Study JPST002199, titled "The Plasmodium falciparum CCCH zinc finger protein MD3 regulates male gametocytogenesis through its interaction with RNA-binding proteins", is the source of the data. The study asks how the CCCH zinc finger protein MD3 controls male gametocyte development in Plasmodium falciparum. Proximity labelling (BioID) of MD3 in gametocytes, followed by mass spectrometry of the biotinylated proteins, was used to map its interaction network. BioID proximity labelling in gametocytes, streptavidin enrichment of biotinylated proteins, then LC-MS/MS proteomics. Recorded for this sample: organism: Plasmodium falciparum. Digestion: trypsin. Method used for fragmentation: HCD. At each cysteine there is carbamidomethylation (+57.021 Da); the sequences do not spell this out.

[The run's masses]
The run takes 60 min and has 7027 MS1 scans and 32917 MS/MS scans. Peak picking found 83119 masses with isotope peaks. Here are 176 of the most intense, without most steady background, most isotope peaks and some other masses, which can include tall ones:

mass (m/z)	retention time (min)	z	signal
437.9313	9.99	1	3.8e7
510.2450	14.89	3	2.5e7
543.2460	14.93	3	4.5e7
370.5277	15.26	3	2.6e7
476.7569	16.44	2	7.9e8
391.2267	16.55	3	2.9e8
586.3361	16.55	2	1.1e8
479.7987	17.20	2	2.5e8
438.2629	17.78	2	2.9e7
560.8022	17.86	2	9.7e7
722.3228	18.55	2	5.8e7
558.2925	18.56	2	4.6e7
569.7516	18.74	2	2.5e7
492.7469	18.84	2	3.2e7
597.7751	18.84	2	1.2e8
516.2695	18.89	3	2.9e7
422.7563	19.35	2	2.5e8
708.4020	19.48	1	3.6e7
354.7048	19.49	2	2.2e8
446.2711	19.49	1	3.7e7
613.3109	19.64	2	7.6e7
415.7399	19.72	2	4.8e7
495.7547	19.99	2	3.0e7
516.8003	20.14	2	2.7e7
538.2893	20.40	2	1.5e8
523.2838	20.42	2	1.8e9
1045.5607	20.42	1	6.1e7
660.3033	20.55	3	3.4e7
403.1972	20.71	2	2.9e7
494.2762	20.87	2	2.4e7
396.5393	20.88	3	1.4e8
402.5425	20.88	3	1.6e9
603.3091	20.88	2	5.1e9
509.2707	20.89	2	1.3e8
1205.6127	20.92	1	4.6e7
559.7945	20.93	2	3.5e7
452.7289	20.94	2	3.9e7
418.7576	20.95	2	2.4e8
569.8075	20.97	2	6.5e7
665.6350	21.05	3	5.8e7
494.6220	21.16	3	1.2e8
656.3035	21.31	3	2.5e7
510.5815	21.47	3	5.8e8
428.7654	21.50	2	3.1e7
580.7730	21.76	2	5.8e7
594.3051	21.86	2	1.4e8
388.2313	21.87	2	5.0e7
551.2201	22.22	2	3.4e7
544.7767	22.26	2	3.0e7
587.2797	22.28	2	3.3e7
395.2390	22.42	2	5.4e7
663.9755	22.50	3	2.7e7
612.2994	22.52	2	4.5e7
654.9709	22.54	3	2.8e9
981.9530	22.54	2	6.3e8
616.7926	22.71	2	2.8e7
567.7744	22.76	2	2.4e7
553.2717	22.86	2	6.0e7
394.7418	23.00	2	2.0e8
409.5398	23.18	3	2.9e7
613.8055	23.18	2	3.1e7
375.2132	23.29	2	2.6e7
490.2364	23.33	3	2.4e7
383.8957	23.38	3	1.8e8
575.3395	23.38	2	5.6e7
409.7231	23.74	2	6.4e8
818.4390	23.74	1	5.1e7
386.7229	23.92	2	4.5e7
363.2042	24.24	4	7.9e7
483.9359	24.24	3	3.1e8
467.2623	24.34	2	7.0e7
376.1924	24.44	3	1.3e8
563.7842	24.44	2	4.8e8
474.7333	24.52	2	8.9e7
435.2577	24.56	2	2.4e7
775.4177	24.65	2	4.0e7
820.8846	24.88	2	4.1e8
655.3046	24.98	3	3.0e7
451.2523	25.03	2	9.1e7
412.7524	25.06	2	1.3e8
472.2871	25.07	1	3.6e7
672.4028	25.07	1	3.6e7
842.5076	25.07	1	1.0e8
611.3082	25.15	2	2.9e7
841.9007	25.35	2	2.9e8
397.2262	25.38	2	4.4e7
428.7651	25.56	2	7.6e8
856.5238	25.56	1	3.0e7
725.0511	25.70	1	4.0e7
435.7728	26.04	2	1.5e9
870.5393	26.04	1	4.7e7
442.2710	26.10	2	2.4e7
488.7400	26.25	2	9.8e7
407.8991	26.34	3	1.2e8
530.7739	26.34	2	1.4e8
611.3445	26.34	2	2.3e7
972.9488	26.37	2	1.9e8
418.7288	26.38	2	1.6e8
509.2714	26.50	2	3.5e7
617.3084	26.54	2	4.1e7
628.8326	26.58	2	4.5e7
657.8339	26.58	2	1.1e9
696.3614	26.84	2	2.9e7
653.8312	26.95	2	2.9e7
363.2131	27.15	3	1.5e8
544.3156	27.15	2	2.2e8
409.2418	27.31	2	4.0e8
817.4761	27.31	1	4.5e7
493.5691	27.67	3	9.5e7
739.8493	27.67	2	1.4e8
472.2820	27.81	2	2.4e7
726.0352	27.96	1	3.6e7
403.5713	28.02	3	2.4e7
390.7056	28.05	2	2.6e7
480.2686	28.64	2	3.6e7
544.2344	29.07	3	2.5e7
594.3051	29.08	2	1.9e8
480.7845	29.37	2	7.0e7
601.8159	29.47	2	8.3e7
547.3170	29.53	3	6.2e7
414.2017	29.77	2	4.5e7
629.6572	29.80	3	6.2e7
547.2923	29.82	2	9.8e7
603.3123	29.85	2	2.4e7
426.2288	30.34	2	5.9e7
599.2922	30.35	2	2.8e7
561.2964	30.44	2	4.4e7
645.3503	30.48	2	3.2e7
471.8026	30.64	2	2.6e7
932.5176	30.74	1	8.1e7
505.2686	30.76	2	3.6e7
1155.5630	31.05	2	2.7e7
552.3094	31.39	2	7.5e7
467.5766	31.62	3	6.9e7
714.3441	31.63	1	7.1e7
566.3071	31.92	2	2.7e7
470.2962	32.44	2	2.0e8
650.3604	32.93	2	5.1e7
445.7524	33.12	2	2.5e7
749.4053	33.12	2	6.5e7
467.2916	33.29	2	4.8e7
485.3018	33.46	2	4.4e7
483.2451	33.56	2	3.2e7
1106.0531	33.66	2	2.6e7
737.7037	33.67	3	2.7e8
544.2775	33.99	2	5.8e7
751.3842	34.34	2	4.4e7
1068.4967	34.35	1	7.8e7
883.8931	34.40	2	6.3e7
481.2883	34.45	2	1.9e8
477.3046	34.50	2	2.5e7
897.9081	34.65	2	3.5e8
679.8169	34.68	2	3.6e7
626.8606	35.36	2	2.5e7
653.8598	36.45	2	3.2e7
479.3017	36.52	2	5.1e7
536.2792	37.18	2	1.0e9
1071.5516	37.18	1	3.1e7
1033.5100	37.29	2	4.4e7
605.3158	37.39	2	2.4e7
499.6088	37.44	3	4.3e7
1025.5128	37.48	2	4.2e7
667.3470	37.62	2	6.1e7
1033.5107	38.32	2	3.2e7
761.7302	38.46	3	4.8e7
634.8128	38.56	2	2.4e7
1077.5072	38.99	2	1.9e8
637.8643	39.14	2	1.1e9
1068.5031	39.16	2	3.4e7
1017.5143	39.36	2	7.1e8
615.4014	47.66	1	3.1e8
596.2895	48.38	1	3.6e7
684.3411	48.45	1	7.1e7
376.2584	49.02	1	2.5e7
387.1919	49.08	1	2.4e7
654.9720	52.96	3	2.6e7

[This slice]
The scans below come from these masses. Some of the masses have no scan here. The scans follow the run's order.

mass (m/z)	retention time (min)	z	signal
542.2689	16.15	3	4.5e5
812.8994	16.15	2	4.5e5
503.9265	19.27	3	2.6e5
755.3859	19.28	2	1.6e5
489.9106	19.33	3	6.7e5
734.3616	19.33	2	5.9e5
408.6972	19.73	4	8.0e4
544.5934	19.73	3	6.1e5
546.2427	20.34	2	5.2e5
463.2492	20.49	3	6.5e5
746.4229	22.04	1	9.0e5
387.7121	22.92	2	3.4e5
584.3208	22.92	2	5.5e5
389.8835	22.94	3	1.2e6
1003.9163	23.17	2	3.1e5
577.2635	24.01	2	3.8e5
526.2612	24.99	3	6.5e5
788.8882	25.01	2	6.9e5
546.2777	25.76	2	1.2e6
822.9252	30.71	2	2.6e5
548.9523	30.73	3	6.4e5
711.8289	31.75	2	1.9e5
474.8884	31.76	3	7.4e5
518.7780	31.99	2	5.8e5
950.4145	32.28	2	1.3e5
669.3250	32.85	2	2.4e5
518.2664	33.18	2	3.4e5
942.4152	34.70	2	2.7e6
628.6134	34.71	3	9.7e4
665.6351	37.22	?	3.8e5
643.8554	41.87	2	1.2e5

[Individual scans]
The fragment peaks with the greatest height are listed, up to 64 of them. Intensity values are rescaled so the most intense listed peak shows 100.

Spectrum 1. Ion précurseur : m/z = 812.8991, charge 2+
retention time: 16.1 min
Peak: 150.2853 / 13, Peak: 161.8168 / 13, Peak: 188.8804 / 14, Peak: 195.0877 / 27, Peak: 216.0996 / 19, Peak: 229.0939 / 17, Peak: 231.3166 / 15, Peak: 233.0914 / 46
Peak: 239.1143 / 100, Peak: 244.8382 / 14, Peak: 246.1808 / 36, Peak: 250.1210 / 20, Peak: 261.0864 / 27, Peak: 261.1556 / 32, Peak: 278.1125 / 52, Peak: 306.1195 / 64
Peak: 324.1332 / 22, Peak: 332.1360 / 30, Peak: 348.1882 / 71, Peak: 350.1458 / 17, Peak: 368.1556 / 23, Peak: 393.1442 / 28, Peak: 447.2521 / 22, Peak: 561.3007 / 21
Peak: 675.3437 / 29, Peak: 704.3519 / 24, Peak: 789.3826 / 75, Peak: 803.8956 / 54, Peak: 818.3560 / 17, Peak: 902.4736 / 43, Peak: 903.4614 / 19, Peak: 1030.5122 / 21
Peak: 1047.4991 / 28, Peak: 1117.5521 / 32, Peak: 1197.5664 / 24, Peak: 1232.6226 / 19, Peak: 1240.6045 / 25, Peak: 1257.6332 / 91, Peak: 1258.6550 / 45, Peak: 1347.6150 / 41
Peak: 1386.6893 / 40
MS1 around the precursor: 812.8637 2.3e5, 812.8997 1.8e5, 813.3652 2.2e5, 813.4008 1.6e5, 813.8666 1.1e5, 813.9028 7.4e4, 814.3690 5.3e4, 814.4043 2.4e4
Match: HTEPLTNQNTNEVK - 90%
Ion assignments: {"b2+": 239.1143, "y2+": 246.1808, "b3-H2O+": 350.1458, "b3+": 368.1556, "y6+": 704.3519, "p-H2O++": 803.8956, "y9+": 1047.4991, "y11-NH3+": 1240.6045, "y11+": 1257.6332, "y12+": 1386.6893}
Probable second peptide in the scan: YNDDSQINNNVSNK [z=2] - y2+ 261.1556, b2+ 278.1125, y3+ 348.1882, y4+ 447.2521, y5+ 561.3007, y6+ 675.3437, y7+ 789.3826, y10+ 1117.5521, y12+ 1347.6150

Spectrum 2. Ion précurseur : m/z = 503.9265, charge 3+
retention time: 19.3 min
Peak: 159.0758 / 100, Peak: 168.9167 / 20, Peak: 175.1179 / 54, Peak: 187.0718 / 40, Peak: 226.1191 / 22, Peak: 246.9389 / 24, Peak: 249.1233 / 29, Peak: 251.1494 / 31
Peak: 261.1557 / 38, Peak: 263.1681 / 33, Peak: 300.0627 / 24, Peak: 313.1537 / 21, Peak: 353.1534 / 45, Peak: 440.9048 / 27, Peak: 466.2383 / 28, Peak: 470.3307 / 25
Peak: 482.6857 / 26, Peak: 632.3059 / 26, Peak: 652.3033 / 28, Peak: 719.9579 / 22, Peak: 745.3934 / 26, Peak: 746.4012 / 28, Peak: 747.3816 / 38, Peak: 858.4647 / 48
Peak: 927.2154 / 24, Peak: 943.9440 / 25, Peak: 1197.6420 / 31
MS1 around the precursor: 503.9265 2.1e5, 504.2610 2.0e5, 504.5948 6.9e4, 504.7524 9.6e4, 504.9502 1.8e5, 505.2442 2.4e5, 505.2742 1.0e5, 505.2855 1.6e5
Match: GESQHIILNEQNK - 90%
Ion assignments: {"a2+": 159.0758, "b2+": 187.0718, "y2+": 261.1557, "SQHI internal": 466.2383, "y5+": 632.3059, "b6+": 652.3033, "y6+": 745.3934, "b7-H2O+": 747.3816, "y7+": 858.4647}

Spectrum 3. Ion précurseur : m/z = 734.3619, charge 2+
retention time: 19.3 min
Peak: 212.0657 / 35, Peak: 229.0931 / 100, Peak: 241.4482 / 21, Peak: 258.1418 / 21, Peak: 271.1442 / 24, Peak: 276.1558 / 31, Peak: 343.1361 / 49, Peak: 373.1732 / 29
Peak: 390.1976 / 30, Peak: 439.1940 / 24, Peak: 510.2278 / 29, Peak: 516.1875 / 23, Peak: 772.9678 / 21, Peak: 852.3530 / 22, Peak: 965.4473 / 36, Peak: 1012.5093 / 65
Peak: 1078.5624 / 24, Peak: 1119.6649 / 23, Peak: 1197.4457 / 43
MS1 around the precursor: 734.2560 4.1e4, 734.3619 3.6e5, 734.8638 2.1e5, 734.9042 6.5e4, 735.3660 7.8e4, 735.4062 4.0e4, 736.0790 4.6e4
Match: NNNISHGDIINEK - 99%
Ion assignments: {"b2-NH3+": 212.0657, "b2+": 229.0931, "y2-H2O+": 258.1418, "y2+": 276.1558, "b3+": 343.1361, "y3-NH3+": 373.1732, "y3+": 390.1976, "b4-NH3+": 439.1940, "b8+": 852.3530, "b9+": 965.4473, "y9+": 1012.5093}

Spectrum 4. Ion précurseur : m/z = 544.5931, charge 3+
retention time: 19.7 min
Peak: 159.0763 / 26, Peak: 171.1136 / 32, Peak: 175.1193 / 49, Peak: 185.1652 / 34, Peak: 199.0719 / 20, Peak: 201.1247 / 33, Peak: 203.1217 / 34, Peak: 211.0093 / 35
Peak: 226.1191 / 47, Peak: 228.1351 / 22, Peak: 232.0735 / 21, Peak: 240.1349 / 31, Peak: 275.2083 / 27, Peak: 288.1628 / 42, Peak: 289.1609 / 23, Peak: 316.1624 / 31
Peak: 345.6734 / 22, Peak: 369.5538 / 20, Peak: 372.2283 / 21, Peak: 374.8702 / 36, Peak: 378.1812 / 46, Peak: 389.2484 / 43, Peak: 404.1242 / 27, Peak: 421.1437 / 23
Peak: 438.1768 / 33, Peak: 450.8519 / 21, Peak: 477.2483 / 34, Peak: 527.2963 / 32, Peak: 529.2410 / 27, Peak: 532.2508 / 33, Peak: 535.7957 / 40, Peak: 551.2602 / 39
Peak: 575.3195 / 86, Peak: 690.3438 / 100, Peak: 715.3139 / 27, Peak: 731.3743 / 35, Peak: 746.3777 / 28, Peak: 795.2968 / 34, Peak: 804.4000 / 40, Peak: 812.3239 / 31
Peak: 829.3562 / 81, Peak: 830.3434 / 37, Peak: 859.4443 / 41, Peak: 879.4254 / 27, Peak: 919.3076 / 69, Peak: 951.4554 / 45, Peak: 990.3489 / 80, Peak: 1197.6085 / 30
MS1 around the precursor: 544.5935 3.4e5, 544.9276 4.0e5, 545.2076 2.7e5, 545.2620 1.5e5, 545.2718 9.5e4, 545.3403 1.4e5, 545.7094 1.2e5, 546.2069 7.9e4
Match: NGEHLYDIDGENKK - 99%
Ion assignments: {"y2+": 275.2083, "y5++": 288.1628, "y6++": 345.6734, "y3-NH3+": 372.2283, "y3+": 389.2484, "b4-NH3+": 421.1437, "b4+": 438.1768, "b9++": 529.2410, "y9-H2O++": 532.2508, "b5+": 551.2602, "y5+": 575.3195, "y6+": 690.3438, "b7-NH3+": 812.3239, "b7+": 829.3562}

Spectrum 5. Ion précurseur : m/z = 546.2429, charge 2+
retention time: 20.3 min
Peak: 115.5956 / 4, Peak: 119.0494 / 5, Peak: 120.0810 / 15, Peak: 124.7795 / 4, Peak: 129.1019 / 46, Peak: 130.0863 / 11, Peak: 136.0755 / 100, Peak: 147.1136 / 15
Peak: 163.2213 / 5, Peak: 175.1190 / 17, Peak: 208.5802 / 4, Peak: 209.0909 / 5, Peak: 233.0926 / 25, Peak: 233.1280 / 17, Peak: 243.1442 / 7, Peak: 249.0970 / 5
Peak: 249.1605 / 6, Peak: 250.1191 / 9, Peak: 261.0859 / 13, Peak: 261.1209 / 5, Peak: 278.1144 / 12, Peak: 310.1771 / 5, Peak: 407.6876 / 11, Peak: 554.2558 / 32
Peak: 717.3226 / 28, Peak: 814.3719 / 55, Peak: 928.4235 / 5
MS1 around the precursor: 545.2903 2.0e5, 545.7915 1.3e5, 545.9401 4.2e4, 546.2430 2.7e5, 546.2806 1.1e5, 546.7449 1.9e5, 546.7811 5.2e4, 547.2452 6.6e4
Match: YNPYSYER - 98%
Ion assignments: {"Imm-Y": 136.0755, "y1+": 175.1190, "a2+": 250.1191, "b2-NH3+": 261.0859, "b2+": 278.1144, "y6++": 407.6876, "y4+": 554.2558, "y5+": 717.3226, "y6+": 814.3719, "y7+": 928.4235}

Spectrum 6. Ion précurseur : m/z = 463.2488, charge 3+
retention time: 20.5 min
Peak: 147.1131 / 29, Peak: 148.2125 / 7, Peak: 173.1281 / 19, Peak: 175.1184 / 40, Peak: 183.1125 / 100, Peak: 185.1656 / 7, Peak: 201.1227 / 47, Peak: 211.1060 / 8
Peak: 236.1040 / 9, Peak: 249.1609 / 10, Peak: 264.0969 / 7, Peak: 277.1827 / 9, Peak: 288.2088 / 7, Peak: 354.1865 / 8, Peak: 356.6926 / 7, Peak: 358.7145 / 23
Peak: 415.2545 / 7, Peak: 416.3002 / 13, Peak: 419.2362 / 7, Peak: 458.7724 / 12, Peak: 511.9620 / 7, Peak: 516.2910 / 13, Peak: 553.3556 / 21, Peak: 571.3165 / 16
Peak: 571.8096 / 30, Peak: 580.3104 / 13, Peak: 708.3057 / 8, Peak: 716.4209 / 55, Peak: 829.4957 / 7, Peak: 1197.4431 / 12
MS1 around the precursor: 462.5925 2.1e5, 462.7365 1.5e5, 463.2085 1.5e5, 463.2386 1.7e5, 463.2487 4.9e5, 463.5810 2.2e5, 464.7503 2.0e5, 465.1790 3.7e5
Match: EVENSIYHLKR - 99%
Ion assignments: {"y1+": 175.1184, "a2+": 201.1227, "b2-H2O+": 211.1060, "y4++": 277.1827, "y5++": 358.7145, "y6++": 415.2545, "y3+": 416.3002, "y7++": 458.7724, "y4+": 553.3556, "y9-H2O++": 571.3165, "y9-NH3++": 571.8096, "y9++": 580.3104, "y5+": 716.4209, "y6+": 829.4957}

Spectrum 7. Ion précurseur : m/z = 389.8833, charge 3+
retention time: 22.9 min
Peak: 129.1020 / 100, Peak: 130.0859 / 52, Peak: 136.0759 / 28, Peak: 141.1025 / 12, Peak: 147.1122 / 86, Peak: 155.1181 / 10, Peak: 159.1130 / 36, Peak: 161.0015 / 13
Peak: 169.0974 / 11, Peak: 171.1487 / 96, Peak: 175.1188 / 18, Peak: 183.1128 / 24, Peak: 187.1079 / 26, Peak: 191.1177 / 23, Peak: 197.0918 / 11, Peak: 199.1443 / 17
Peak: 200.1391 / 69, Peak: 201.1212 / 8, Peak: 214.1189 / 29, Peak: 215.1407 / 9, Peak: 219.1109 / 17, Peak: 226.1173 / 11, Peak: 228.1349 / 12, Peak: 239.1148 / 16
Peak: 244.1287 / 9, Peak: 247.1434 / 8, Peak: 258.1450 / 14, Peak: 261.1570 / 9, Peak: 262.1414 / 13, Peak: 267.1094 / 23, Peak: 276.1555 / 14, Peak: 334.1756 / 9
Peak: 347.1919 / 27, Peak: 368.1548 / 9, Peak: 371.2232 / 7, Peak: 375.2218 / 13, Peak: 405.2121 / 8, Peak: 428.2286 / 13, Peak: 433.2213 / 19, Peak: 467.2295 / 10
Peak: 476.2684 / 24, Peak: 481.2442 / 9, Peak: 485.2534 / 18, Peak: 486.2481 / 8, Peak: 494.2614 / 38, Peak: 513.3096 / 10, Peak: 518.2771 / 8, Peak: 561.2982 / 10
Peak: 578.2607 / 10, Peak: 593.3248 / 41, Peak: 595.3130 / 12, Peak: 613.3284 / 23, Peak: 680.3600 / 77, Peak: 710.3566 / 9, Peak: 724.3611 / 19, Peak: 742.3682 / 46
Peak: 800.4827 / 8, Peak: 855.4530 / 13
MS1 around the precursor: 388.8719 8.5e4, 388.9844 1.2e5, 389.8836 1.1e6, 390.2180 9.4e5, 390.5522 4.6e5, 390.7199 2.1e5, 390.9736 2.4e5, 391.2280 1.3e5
Match: VVNIEHTLDK - 99%
Ion assignments: {"y1-H2O+": 129.1020, "y1-NH3+": 130.0859, "y1+": 147.1122, "a2+": 171.1487, "b2+": 199.1443, "y2-H2O+": 244.1287, "y2+": 262.1414, "EHT internal": 368.1548, "y3+": 375.2218, "y7++": 428.2286, "y4+": 476.2684, "y8++": 485.2534, "y5-H2O+": 595.3130, "y5+": 613.3284, "y6-H2O+": 724.3611, "y6+": 742.3682, "y7+": 855.4530}

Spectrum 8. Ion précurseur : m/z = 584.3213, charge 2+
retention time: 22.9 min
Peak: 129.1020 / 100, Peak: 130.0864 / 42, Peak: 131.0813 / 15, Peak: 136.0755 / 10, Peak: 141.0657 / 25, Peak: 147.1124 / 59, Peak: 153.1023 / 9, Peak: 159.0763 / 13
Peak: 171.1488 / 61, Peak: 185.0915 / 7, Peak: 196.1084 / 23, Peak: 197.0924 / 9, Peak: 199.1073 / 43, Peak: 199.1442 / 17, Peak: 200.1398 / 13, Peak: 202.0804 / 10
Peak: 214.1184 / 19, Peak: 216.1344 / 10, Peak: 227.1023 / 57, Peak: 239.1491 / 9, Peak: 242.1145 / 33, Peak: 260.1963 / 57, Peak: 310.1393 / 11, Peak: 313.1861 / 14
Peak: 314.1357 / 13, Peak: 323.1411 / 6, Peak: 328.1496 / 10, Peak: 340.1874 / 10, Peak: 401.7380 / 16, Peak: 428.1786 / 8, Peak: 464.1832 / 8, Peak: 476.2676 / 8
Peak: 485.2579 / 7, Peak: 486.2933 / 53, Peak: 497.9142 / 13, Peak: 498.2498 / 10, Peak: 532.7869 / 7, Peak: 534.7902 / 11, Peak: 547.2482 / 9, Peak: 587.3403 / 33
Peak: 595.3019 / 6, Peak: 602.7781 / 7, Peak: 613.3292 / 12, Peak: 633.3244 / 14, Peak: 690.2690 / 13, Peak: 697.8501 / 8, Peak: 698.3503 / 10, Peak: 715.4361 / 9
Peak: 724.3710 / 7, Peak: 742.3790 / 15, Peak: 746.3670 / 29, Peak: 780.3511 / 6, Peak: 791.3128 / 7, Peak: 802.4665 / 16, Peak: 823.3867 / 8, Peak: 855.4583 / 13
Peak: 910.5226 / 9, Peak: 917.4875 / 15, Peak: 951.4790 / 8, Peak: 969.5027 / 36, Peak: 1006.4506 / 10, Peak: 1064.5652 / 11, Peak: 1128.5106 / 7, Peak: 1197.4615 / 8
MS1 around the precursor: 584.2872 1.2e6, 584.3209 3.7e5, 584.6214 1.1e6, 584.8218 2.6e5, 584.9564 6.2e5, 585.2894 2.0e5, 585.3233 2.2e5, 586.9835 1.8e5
The same neutral mass as scan 7, in a different charge state and at about the same time. The peaks in common include that scan's b2+, y1+, y4+, y5+, y6+, y7+ and y8++.
Match: VVNIEHTLDK - 99%
Ion assignments: {"y1-H2O+": 129.1020, "y1-NH3+": 130.0864, "y1+": 147.1124, "a2+": 171.1488, "b2+": 199.1442, "b3+": 313.1861, "y4+": 476.2676, "y8++": 485.2579, "y9++": 534.7902, "y5+": 613.3292, "y6-H2O+": 724.3710, "y6+": 742.3790, "y7+": 855.4583, "y8-H2O+": 951.4790, "y8+": 969.5027}
Probable second peptide in the scan: GTTPESNFDSKTPEIK [z=3] - b2+ 159.0763, y2+ 260.1963, y4+ 486.2933, y5+ 587.3403, y6+ 715.4361, y7+ 802.4665, y9+ 1064.5652

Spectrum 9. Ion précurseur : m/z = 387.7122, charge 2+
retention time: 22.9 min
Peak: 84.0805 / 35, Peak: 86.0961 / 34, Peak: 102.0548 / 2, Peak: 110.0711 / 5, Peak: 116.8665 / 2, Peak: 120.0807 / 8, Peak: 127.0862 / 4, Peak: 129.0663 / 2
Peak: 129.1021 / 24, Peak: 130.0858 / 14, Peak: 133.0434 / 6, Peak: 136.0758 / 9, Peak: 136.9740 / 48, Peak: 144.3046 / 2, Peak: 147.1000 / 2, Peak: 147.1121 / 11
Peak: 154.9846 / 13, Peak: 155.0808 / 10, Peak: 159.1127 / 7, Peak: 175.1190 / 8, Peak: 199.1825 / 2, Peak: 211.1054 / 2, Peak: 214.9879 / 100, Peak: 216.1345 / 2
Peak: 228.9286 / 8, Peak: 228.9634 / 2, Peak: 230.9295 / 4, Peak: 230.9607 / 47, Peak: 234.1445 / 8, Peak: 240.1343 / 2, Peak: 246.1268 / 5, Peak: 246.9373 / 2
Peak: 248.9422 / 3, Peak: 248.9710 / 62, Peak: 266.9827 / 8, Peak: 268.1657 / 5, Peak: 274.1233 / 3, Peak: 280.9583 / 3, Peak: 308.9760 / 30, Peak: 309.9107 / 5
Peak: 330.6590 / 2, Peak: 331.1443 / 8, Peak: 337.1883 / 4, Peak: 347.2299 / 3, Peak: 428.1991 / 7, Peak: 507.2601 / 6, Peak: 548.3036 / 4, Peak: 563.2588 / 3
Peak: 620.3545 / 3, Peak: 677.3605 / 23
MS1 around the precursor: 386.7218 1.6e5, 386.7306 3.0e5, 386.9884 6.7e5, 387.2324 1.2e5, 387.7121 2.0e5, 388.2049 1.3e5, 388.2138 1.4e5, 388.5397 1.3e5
Match: PGLCLSK - 98%
Ion assignments: {"Imm-K-NH3": 84.0805, "Imm-L/I": 86.0961, "a2+": 127.0862, "y1-H2O+": 129.1021, "y1-NH3+": 130.0858, "Imm-C(cam)": 133.0434, "y1+": 147.1121, "b2+": 155.0808, "y2-H2O+": 216.1345, "y2+": 234.1445, "b3+": 268.1657, "GLC internal": 331.1443, "y3+": 347.2299, "b4+": 428.1991, "y4+": 507.2601, "y5+": 620.3545, "y6+": 677.3605}

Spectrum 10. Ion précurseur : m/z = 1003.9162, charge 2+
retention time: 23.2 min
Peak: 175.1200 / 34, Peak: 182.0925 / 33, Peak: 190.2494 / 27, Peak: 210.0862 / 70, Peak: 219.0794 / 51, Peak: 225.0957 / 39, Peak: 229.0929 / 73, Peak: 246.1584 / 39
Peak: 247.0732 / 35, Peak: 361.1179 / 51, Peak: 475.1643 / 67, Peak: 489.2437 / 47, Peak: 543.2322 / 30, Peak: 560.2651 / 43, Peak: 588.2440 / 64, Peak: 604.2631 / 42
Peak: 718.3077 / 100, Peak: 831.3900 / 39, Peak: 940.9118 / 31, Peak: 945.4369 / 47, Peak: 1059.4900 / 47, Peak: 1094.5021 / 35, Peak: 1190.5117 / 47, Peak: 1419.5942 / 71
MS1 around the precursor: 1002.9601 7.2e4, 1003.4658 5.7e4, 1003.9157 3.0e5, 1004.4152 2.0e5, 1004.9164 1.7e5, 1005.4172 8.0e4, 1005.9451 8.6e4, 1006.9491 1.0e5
Match: DMNNINDMNNINDNNNK - 99%
Ion assignments: {"a2+": 219.0794, "NN internal": 229.0929, "b2+": 247.0732, "b3+": 361.1179, "b4+": 475.1643, "y4+": 489.2437, "b5+": 588.2440, "y5+": 604.2631, "y6+": 718.3077, "y7+": 831.3900, "y8+": 945.4369, "y9+": 1059.4900, "y10+": 1190.5117, "y12+": 1419.5942}

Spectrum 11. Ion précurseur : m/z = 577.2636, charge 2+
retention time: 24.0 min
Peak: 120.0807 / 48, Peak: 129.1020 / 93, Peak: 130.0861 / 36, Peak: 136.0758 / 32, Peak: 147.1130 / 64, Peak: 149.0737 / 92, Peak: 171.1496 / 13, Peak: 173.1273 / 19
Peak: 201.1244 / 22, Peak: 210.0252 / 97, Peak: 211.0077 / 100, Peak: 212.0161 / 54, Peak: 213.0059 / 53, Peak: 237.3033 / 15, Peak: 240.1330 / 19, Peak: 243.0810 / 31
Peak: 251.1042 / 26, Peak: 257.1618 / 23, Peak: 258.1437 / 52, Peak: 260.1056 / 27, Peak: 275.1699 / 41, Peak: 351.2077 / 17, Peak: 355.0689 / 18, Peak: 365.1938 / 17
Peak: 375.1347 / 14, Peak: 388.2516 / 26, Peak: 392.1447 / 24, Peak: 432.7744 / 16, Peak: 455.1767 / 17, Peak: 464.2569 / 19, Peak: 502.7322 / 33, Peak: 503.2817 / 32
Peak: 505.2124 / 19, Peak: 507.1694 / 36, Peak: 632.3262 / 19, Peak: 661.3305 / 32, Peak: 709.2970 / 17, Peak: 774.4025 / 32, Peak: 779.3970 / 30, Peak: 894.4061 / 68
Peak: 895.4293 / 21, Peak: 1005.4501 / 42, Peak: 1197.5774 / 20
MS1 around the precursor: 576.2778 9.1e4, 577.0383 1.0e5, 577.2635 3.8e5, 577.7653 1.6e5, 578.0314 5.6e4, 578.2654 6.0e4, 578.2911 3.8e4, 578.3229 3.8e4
Match: MQDFEDIQK - 99%
Ion assignments: {"Imm-F": 120.0807, "y1-H2O+": 129.1020, "y1-NH3+": 130.0861, "y1+": 147.1130, "b2-NH3+": 243.0810, "y2-H2O+": 257.1618, "y2-NH3+": 258.1437, "b2+": 260.1056, "y2+": 275.1699, "b3+": 375.1347, "y3+": 388.2516, "DFE internal": 392.1447, "y8-H2O++": 502.7322, "y4+": 503.2817, "DFED internal": 507.1694, "y5+": 632.3262, "y6+": 779.3970, "y7+": 894.4061, "y8-NH3+": 1005.4501}

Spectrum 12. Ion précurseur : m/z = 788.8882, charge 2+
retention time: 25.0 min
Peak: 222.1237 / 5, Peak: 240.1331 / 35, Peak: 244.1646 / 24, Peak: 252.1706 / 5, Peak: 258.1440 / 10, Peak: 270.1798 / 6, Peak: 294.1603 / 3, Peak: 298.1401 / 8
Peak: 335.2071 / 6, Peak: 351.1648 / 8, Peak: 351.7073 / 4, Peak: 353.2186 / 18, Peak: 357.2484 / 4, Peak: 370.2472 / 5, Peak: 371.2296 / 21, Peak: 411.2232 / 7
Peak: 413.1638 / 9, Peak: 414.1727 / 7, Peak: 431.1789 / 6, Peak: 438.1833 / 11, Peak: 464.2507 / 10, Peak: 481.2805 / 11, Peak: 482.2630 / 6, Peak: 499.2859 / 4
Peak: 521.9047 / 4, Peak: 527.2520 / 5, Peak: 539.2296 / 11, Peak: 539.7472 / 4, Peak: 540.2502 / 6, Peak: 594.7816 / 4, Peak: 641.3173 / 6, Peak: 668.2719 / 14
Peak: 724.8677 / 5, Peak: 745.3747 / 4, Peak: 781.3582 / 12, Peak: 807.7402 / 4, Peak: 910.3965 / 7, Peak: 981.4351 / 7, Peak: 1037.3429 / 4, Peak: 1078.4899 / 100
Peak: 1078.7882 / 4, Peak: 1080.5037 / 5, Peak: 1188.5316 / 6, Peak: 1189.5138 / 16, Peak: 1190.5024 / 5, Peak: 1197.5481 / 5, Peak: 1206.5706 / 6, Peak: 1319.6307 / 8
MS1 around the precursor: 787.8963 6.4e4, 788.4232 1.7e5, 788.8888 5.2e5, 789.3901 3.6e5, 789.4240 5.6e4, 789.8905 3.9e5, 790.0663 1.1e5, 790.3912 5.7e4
Match: EKLQPAEIETCMK - 99%
Ion assignments: {"b2-H2O+": 240.1331, "b2+": 258.1440, "PAE internal": 298.1401, "b3-H2O+": 353.2186, "b3+": 371.2296, "PAEI internal": 411.2232, "y3+": 438.1833, "b4-H2O+": 481.2805, "b4-NH3+": 482.2630, "b4+": 499.2859, "y4+": 539.2296, "y9++": 539.7472, "y5+": 668.2719, "y6+": 781.3582, "y7+": 910.3965, "y8+": 981.4351, "y9+": 1078.4899, "y10-H2O+": 1188.5316, "y10-NH3+": 1189.5138, "y11+": 1319.6307}

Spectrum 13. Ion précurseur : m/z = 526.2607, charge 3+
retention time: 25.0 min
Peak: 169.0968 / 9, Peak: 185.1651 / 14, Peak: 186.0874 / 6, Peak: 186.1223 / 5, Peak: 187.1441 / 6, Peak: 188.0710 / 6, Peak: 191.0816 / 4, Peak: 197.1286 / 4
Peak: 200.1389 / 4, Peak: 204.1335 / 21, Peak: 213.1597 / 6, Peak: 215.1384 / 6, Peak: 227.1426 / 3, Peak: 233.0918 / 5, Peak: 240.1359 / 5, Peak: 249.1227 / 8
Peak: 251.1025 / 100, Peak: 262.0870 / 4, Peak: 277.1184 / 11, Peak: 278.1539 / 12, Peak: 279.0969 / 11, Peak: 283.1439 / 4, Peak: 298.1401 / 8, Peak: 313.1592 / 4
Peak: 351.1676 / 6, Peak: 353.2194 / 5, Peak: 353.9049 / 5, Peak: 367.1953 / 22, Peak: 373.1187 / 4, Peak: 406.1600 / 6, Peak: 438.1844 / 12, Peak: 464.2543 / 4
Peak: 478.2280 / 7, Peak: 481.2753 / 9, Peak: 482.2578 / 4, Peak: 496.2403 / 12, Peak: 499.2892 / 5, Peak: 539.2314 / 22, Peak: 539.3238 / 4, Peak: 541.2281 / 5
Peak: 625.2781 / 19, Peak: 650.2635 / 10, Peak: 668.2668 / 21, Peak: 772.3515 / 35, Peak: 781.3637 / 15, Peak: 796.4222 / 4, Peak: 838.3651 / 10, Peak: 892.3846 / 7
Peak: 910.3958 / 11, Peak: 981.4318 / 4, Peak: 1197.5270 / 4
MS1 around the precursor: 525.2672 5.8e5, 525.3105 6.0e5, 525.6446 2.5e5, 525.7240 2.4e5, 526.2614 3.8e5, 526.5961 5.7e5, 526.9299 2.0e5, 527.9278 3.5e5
Same neutral mass as scan 12, at another charge and at about the same time. Recurring here: scan 12's b4+, y3+, y4+, y5+, y6+, y7+ and y8+.
Match: EKLQPAEIETCMK - 99%
Ion assignments: {"b2-H2O+": 240.1359, "y2+": 278.1539, "PAE internal": 298.1401, "b3-H2O+": 353.2194, "y3+": 438.1844, "b4-H2O+": 481.2753, "b4-NH3+": 482.2578, "b4+": 499.2892, "y4+": 539.2314, "y5-H2O+": 650.2635, "y5+": 668.2668, "y6+": 781.3637, "b7+": 796.4222, "y7-H2O+": 892.3846, "y7+": 910.3958, "y8+": 981.4318}

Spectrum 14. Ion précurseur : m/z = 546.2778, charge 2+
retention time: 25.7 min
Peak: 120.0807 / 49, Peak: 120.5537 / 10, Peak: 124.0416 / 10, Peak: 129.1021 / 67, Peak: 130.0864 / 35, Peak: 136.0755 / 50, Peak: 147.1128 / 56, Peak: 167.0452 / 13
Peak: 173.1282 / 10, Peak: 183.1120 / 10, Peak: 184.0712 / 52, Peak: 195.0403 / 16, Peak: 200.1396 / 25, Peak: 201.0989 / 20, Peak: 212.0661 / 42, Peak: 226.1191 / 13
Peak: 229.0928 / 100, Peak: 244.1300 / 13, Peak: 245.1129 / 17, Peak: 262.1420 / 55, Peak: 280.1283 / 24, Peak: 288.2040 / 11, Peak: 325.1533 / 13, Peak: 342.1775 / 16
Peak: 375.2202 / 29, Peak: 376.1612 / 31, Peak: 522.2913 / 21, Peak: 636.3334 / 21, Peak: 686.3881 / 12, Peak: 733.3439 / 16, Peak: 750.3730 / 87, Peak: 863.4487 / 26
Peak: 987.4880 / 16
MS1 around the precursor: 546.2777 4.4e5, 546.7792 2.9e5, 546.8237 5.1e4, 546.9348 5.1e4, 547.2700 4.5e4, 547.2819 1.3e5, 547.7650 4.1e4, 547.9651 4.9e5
Match: NNINNFIDK - 99%
Ion assignments: {"Imm-F": 120.0807, "y1-H2O+": 129.1021, "y1-NH3+": 130.0864, "y1+": 147.1128, "a2+": 201.0989, "b2-NH3+": 212.0661, "b2+": 229.0928, "y2-H2O+": 244.1300, "y2-NH3+": 245.1129, "y2+": 262.1420, "b3-NH3+": 325.1533, "b3+": 342.1775, "y3+": 375.2202, "NNF internal": 376.1612, "y4+": 522.2913, "y5+": 636.3334, "y6-NH3+": 733.3439, "y6+": 750.3730, "y7+": 863.4487}

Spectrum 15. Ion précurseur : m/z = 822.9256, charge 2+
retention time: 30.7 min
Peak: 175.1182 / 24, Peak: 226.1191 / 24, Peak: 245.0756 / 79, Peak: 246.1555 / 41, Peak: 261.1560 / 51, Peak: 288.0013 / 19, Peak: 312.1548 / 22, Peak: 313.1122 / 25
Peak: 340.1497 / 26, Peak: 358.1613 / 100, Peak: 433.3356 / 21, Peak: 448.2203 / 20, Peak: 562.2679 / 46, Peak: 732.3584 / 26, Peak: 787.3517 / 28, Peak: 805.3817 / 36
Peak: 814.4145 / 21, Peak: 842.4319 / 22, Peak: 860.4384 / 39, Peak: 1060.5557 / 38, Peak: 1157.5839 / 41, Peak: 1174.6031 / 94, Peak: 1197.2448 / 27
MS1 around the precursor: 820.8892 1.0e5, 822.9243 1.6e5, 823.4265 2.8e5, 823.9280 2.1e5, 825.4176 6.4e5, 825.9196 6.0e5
Match: EDLINSLKNDELNK - 99%
Ion assignments: {"b2+": 245.0756, "y2+": 261.1560, "b3-H2O+": 340.1497, "b3+": 358.1613, "y6+": 732.3584, "p-NH3++": 814.4145, "y7-H2O+": 842.4319, "y7+": 860.4384, "y9+": 1060.5557, "y10-NH3+": 1157.5839, "y10+": 1174.6031}

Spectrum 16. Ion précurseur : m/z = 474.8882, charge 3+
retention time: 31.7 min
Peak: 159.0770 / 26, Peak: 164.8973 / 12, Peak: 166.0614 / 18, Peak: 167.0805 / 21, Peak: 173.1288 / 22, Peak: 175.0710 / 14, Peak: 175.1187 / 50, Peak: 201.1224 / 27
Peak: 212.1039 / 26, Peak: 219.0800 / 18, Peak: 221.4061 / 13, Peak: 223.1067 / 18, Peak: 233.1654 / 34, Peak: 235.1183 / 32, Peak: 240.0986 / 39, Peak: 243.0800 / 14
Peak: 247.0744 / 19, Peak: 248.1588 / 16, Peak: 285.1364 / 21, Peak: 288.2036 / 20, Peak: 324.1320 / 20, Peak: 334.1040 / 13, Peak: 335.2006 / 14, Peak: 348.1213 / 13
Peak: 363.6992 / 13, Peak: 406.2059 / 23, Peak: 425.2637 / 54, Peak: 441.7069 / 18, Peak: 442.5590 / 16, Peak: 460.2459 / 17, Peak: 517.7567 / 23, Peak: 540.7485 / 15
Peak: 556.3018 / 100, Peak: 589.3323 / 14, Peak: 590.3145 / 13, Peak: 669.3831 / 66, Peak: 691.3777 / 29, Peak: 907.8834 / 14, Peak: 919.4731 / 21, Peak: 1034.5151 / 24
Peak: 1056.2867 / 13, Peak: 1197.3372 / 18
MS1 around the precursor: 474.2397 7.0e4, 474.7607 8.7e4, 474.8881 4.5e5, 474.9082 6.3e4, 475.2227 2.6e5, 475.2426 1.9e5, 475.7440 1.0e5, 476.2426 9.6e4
Match: EQMDSYLMHLR - 99%
Ion assignments: {"y1+": 175.1187, "MD-CO internal": 219.0800, "b2-H2O+": 240.0986, "MD internal": 247.0744, "y2+": 288.2036, "MDS internal": 334.1040, "y5++": 335.2006, "y3+": 425.2637, "y7++": 460.2459, "y8++": 517.7567, "y4+": 556.3018, "y5+": 669.3831, "y7+": 919.4731, "y8+": 1034.5151}

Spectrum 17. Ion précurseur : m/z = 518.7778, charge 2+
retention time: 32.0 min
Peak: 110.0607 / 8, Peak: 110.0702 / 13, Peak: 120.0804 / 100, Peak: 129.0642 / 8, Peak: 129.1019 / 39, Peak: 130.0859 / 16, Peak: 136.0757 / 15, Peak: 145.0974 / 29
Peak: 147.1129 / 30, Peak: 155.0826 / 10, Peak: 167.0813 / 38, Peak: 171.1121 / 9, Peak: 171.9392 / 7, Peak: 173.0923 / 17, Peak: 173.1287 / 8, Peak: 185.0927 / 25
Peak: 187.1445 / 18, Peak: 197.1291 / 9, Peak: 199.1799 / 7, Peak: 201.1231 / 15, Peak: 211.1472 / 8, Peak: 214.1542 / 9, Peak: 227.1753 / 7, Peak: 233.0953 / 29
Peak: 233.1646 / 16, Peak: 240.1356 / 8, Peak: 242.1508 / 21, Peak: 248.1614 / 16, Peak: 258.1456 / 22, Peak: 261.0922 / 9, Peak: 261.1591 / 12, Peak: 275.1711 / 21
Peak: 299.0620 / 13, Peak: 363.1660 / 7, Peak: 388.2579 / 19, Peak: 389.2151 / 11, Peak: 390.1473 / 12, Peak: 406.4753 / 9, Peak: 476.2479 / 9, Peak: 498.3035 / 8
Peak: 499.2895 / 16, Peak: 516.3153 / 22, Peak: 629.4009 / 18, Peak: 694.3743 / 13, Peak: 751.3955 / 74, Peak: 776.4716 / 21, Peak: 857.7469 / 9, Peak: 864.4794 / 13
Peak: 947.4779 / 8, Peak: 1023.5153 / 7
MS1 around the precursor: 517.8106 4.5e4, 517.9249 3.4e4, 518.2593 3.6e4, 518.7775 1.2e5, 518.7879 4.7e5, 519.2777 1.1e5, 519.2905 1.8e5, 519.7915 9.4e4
Match: EMFLQIQK - 99%
Ion assignments: {"Imm-F": 120.0804, "y1-H2O+": 129.1019, "y1-NH3+": 130.0859, "y1+": 147.1129, "a2+": 233.0953, "y2-NH3+": 258.1456, "b2+": 261.0922, "y2+": 275.1711, "y3+": 388.2579, "b3-H2O+": 390.1473, "y4-H2O+": 498.3035, "y4-NH3+": 499.2895, "y4+": 516.3153, "y5+": 629.4009, "y6+": 776.4716}

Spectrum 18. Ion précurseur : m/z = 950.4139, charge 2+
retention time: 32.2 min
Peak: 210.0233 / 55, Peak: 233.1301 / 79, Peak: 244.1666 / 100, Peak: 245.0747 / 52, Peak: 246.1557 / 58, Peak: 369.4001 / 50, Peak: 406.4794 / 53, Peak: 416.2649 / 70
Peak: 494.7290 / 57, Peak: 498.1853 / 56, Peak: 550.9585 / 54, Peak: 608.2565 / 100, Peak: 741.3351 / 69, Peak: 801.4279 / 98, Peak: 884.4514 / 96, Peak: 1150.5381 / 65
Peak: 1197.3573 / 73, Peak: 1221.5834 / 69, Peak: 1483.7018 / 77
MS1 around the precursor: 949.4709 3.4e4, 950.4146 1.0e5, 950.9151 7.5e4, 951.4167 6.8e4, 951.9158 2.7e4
Match: DESSPYAAMM[Oxidation]AAQDVAAR - 50% or DESSPYAAM[Oxidation]MAAQDVAAR - 35%
Positional isomers that this scan does not fully resolve.
Ion assignments for the first candidate: {"b2+": 245.0747, "y2+": 246.1557, "y4+": 416.2649, "b5-H2O+": 498.1853, "y14++": 741.3351, "y8+": 801.4279, "y11+": 1150.5381, "y12+": 1221.5834}

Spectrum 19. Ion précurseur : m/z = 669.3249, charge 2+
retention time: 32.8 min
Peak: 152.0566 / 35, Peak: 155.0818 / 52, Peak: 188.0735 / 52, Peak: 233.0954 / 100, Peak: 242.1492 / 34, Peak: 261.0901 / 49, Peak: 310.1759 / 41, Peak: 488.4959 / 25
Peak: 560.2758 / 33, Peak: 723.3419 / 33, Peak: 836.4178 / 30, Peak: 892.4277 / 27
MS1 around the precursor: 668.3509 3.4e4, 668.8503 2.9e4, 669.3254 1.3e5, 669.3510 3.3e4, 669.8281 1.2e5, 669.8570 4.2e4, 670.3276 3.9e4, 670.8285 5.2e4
Match: MEAGIIYSYYK - 99%
Ion assignments: {"a2+": 233.0954, "AGI internal": 242.1492, "b2+": 261.0901, "y2+": 310.1759, "y4+": 560.2758, "y6+": 836.4178}

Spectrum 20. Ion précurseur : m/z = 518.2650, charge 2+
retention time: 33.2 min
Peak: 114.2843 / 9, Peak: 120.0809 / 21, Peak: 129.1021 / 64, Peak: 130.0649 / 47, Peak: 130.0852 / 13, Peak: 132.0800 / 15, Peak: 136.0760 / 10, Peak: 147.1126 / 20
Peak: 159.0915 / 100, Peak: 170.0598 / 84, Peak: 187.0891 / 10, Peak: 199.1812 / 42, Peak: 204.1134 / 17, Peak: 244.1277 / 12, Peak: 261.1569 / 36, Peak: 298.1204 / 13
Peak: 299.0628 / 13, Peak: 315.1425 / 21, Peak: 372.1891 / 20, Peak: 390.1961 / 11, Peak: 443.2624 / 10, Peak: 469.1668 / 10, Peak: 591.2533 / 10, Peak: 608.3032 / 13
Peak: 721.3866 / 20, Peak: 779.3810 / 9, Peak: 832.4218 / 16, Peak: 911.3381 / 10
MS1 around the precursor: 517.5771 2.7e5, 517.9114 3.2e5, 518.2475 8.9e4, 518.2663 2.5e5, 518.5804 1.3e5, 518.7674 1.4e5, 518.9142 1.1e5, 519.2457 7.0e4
Match: WQLFAENK - 99%
Ion assignments: {"Imm-F": 120.0809, "y1-H2O+": 129.1021, "y1-NH3+": 130.0852, "y1+": 147.1126, "Imm-W": 159.0915, "y2-NH3+": 244.1277, "y2+": 261.1569, "b2-NH3+": 298.1204, "b2+": 315.1425, "y3-H2O+": 372.1891, "y3+": 390.1961, "y5+": 608.3032, "y6+": 721.3866, "y7-NH3+": 832.4218}

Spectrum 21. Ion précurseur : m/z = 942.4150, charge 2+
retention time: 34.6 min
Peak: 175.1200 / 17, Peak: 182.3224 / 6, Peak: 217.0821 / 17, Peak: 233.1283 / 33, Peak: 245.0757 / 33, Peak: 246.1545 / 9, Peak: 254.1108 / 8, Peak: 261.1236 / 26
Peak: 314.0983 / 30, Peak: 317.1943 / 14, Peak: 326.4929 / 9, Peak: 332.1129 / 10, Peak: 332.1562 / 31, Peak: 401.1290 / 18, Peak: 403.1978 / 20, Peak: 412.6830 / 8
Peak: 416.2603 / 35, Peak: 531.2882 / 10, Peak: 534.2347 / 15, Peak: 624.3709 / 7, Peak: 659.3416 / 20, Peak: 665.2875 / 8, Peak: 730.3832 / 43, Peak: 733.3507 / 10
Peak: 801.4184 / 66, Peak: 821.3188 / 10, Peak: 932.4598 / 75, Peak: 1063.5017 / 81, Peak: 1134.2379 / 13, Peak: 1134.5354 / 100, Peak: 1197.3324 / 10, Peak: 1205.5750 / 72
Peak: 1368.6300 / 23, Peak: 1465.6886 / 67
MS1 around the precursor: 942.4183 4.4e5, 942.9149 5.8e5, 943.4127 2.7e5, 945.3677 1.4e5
Match: DESSPYAAMMAAQDVAAR - 99%
Ion assignments: {"y1+": 175.1200, "a2+": 217.0821, "PY-CO internal": 233.1283, "b2+": 245.0757, "y2+": 246.1545, "PY internal": 261.1236, "b3-H2O+": 314.0983, "y3+": 317.1943, "b3+": 332.1129, "b4-H2O+": 401.1290, "PYAA internal": 403.1978, "y4+": 416.2603, "y5+": 531.2882, "PYAAM internal": 534.2347, "y6+": 659.3416, "y7+": 730.3832, "y14++": 733.3507, "y8+": 801.4184, "b8+": 821.3188, "y9+": 932.4598, "y10+": 1063.5017, "y11+": 1134.5354, "y12+": 1205.5750, "y13+": 1368.6300, "y14+": 1465.6886}

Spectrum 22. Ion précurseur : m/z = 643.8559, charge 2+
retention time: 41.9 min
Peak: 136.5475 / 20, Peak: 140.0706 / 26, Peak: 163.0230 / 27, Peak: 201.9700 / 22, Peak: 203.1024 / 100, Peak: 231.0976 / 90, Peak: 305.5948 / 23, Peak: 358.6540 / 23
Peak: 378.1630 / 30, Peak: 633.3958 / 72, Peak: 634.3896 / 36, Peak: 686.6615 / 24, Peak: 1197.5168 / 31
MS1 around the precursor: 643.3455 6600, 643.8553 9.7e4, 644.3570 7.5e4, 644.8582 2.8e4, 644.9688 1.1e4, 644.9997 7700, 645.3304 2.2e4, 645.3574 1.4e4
Match: TEFLYPLLYK - 90%
Ion assignments: {"a2+": 203.1024, "b2+": 231.0976, "b3+": 378.1630, "y5+": 633.3958}

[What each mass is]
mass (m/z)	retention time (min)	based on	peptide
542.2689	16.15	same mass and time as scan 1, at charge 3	HTEPLTNQNTNEVK
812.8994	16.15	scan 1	HTEPLTNQNTNEVK
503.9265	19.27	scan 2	GESQHIILNEQNK
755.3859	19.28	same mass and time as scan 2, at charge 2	GESQHIILNEQNK
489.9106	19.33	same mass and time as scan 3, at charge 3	NNNISHGDIINEK
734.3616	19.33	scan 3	NNNISHGDIINEK
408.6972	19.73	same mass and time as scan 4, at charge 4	NGEHLYDIDGENKK
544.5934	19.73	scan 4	NGEHLYDIDGENKK
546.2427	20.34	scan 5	YNPYSYER
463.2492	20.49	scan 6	EVENSIYHLKR
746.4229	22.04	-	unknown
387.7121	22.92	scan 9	PGLCLSK
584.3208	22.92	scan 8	VVNIEHTLDK
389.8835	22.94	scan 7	VVNIEHTLDK
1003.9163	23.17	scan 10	DMNNINDMNNINDNNNK
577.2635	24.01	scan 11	MQDFEDIQK
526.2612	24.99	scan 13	EKLQPAEIETCMK
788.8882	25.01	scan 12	EKLQPAEIETCMK
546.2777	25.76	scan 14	NNINNFIDK
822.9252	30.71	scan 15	EDLINSLKNDELNK
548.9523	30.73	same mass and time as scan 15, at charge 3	EDLINSLKNDELNK
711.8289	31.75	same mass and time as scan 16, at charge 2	EQMDSYLMHLR
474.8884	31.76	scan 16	EQMDSYLMHLR
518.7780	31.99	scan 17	EMFLQIQK
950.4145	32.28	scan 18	DESSPYAAMM[Oxidation]AAQDVAAR (site uncertain)
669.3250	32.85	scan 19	MEAGIIYSYYK
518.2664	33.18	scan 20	WQLFAENK
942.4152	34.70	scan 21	DESSPYAAMMAAQDVAAR
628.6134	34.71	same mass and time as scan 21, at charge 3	DESSPYAAMMAAQDVAAR
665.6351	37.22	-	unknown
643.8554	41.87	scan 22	TEFLYPLLYK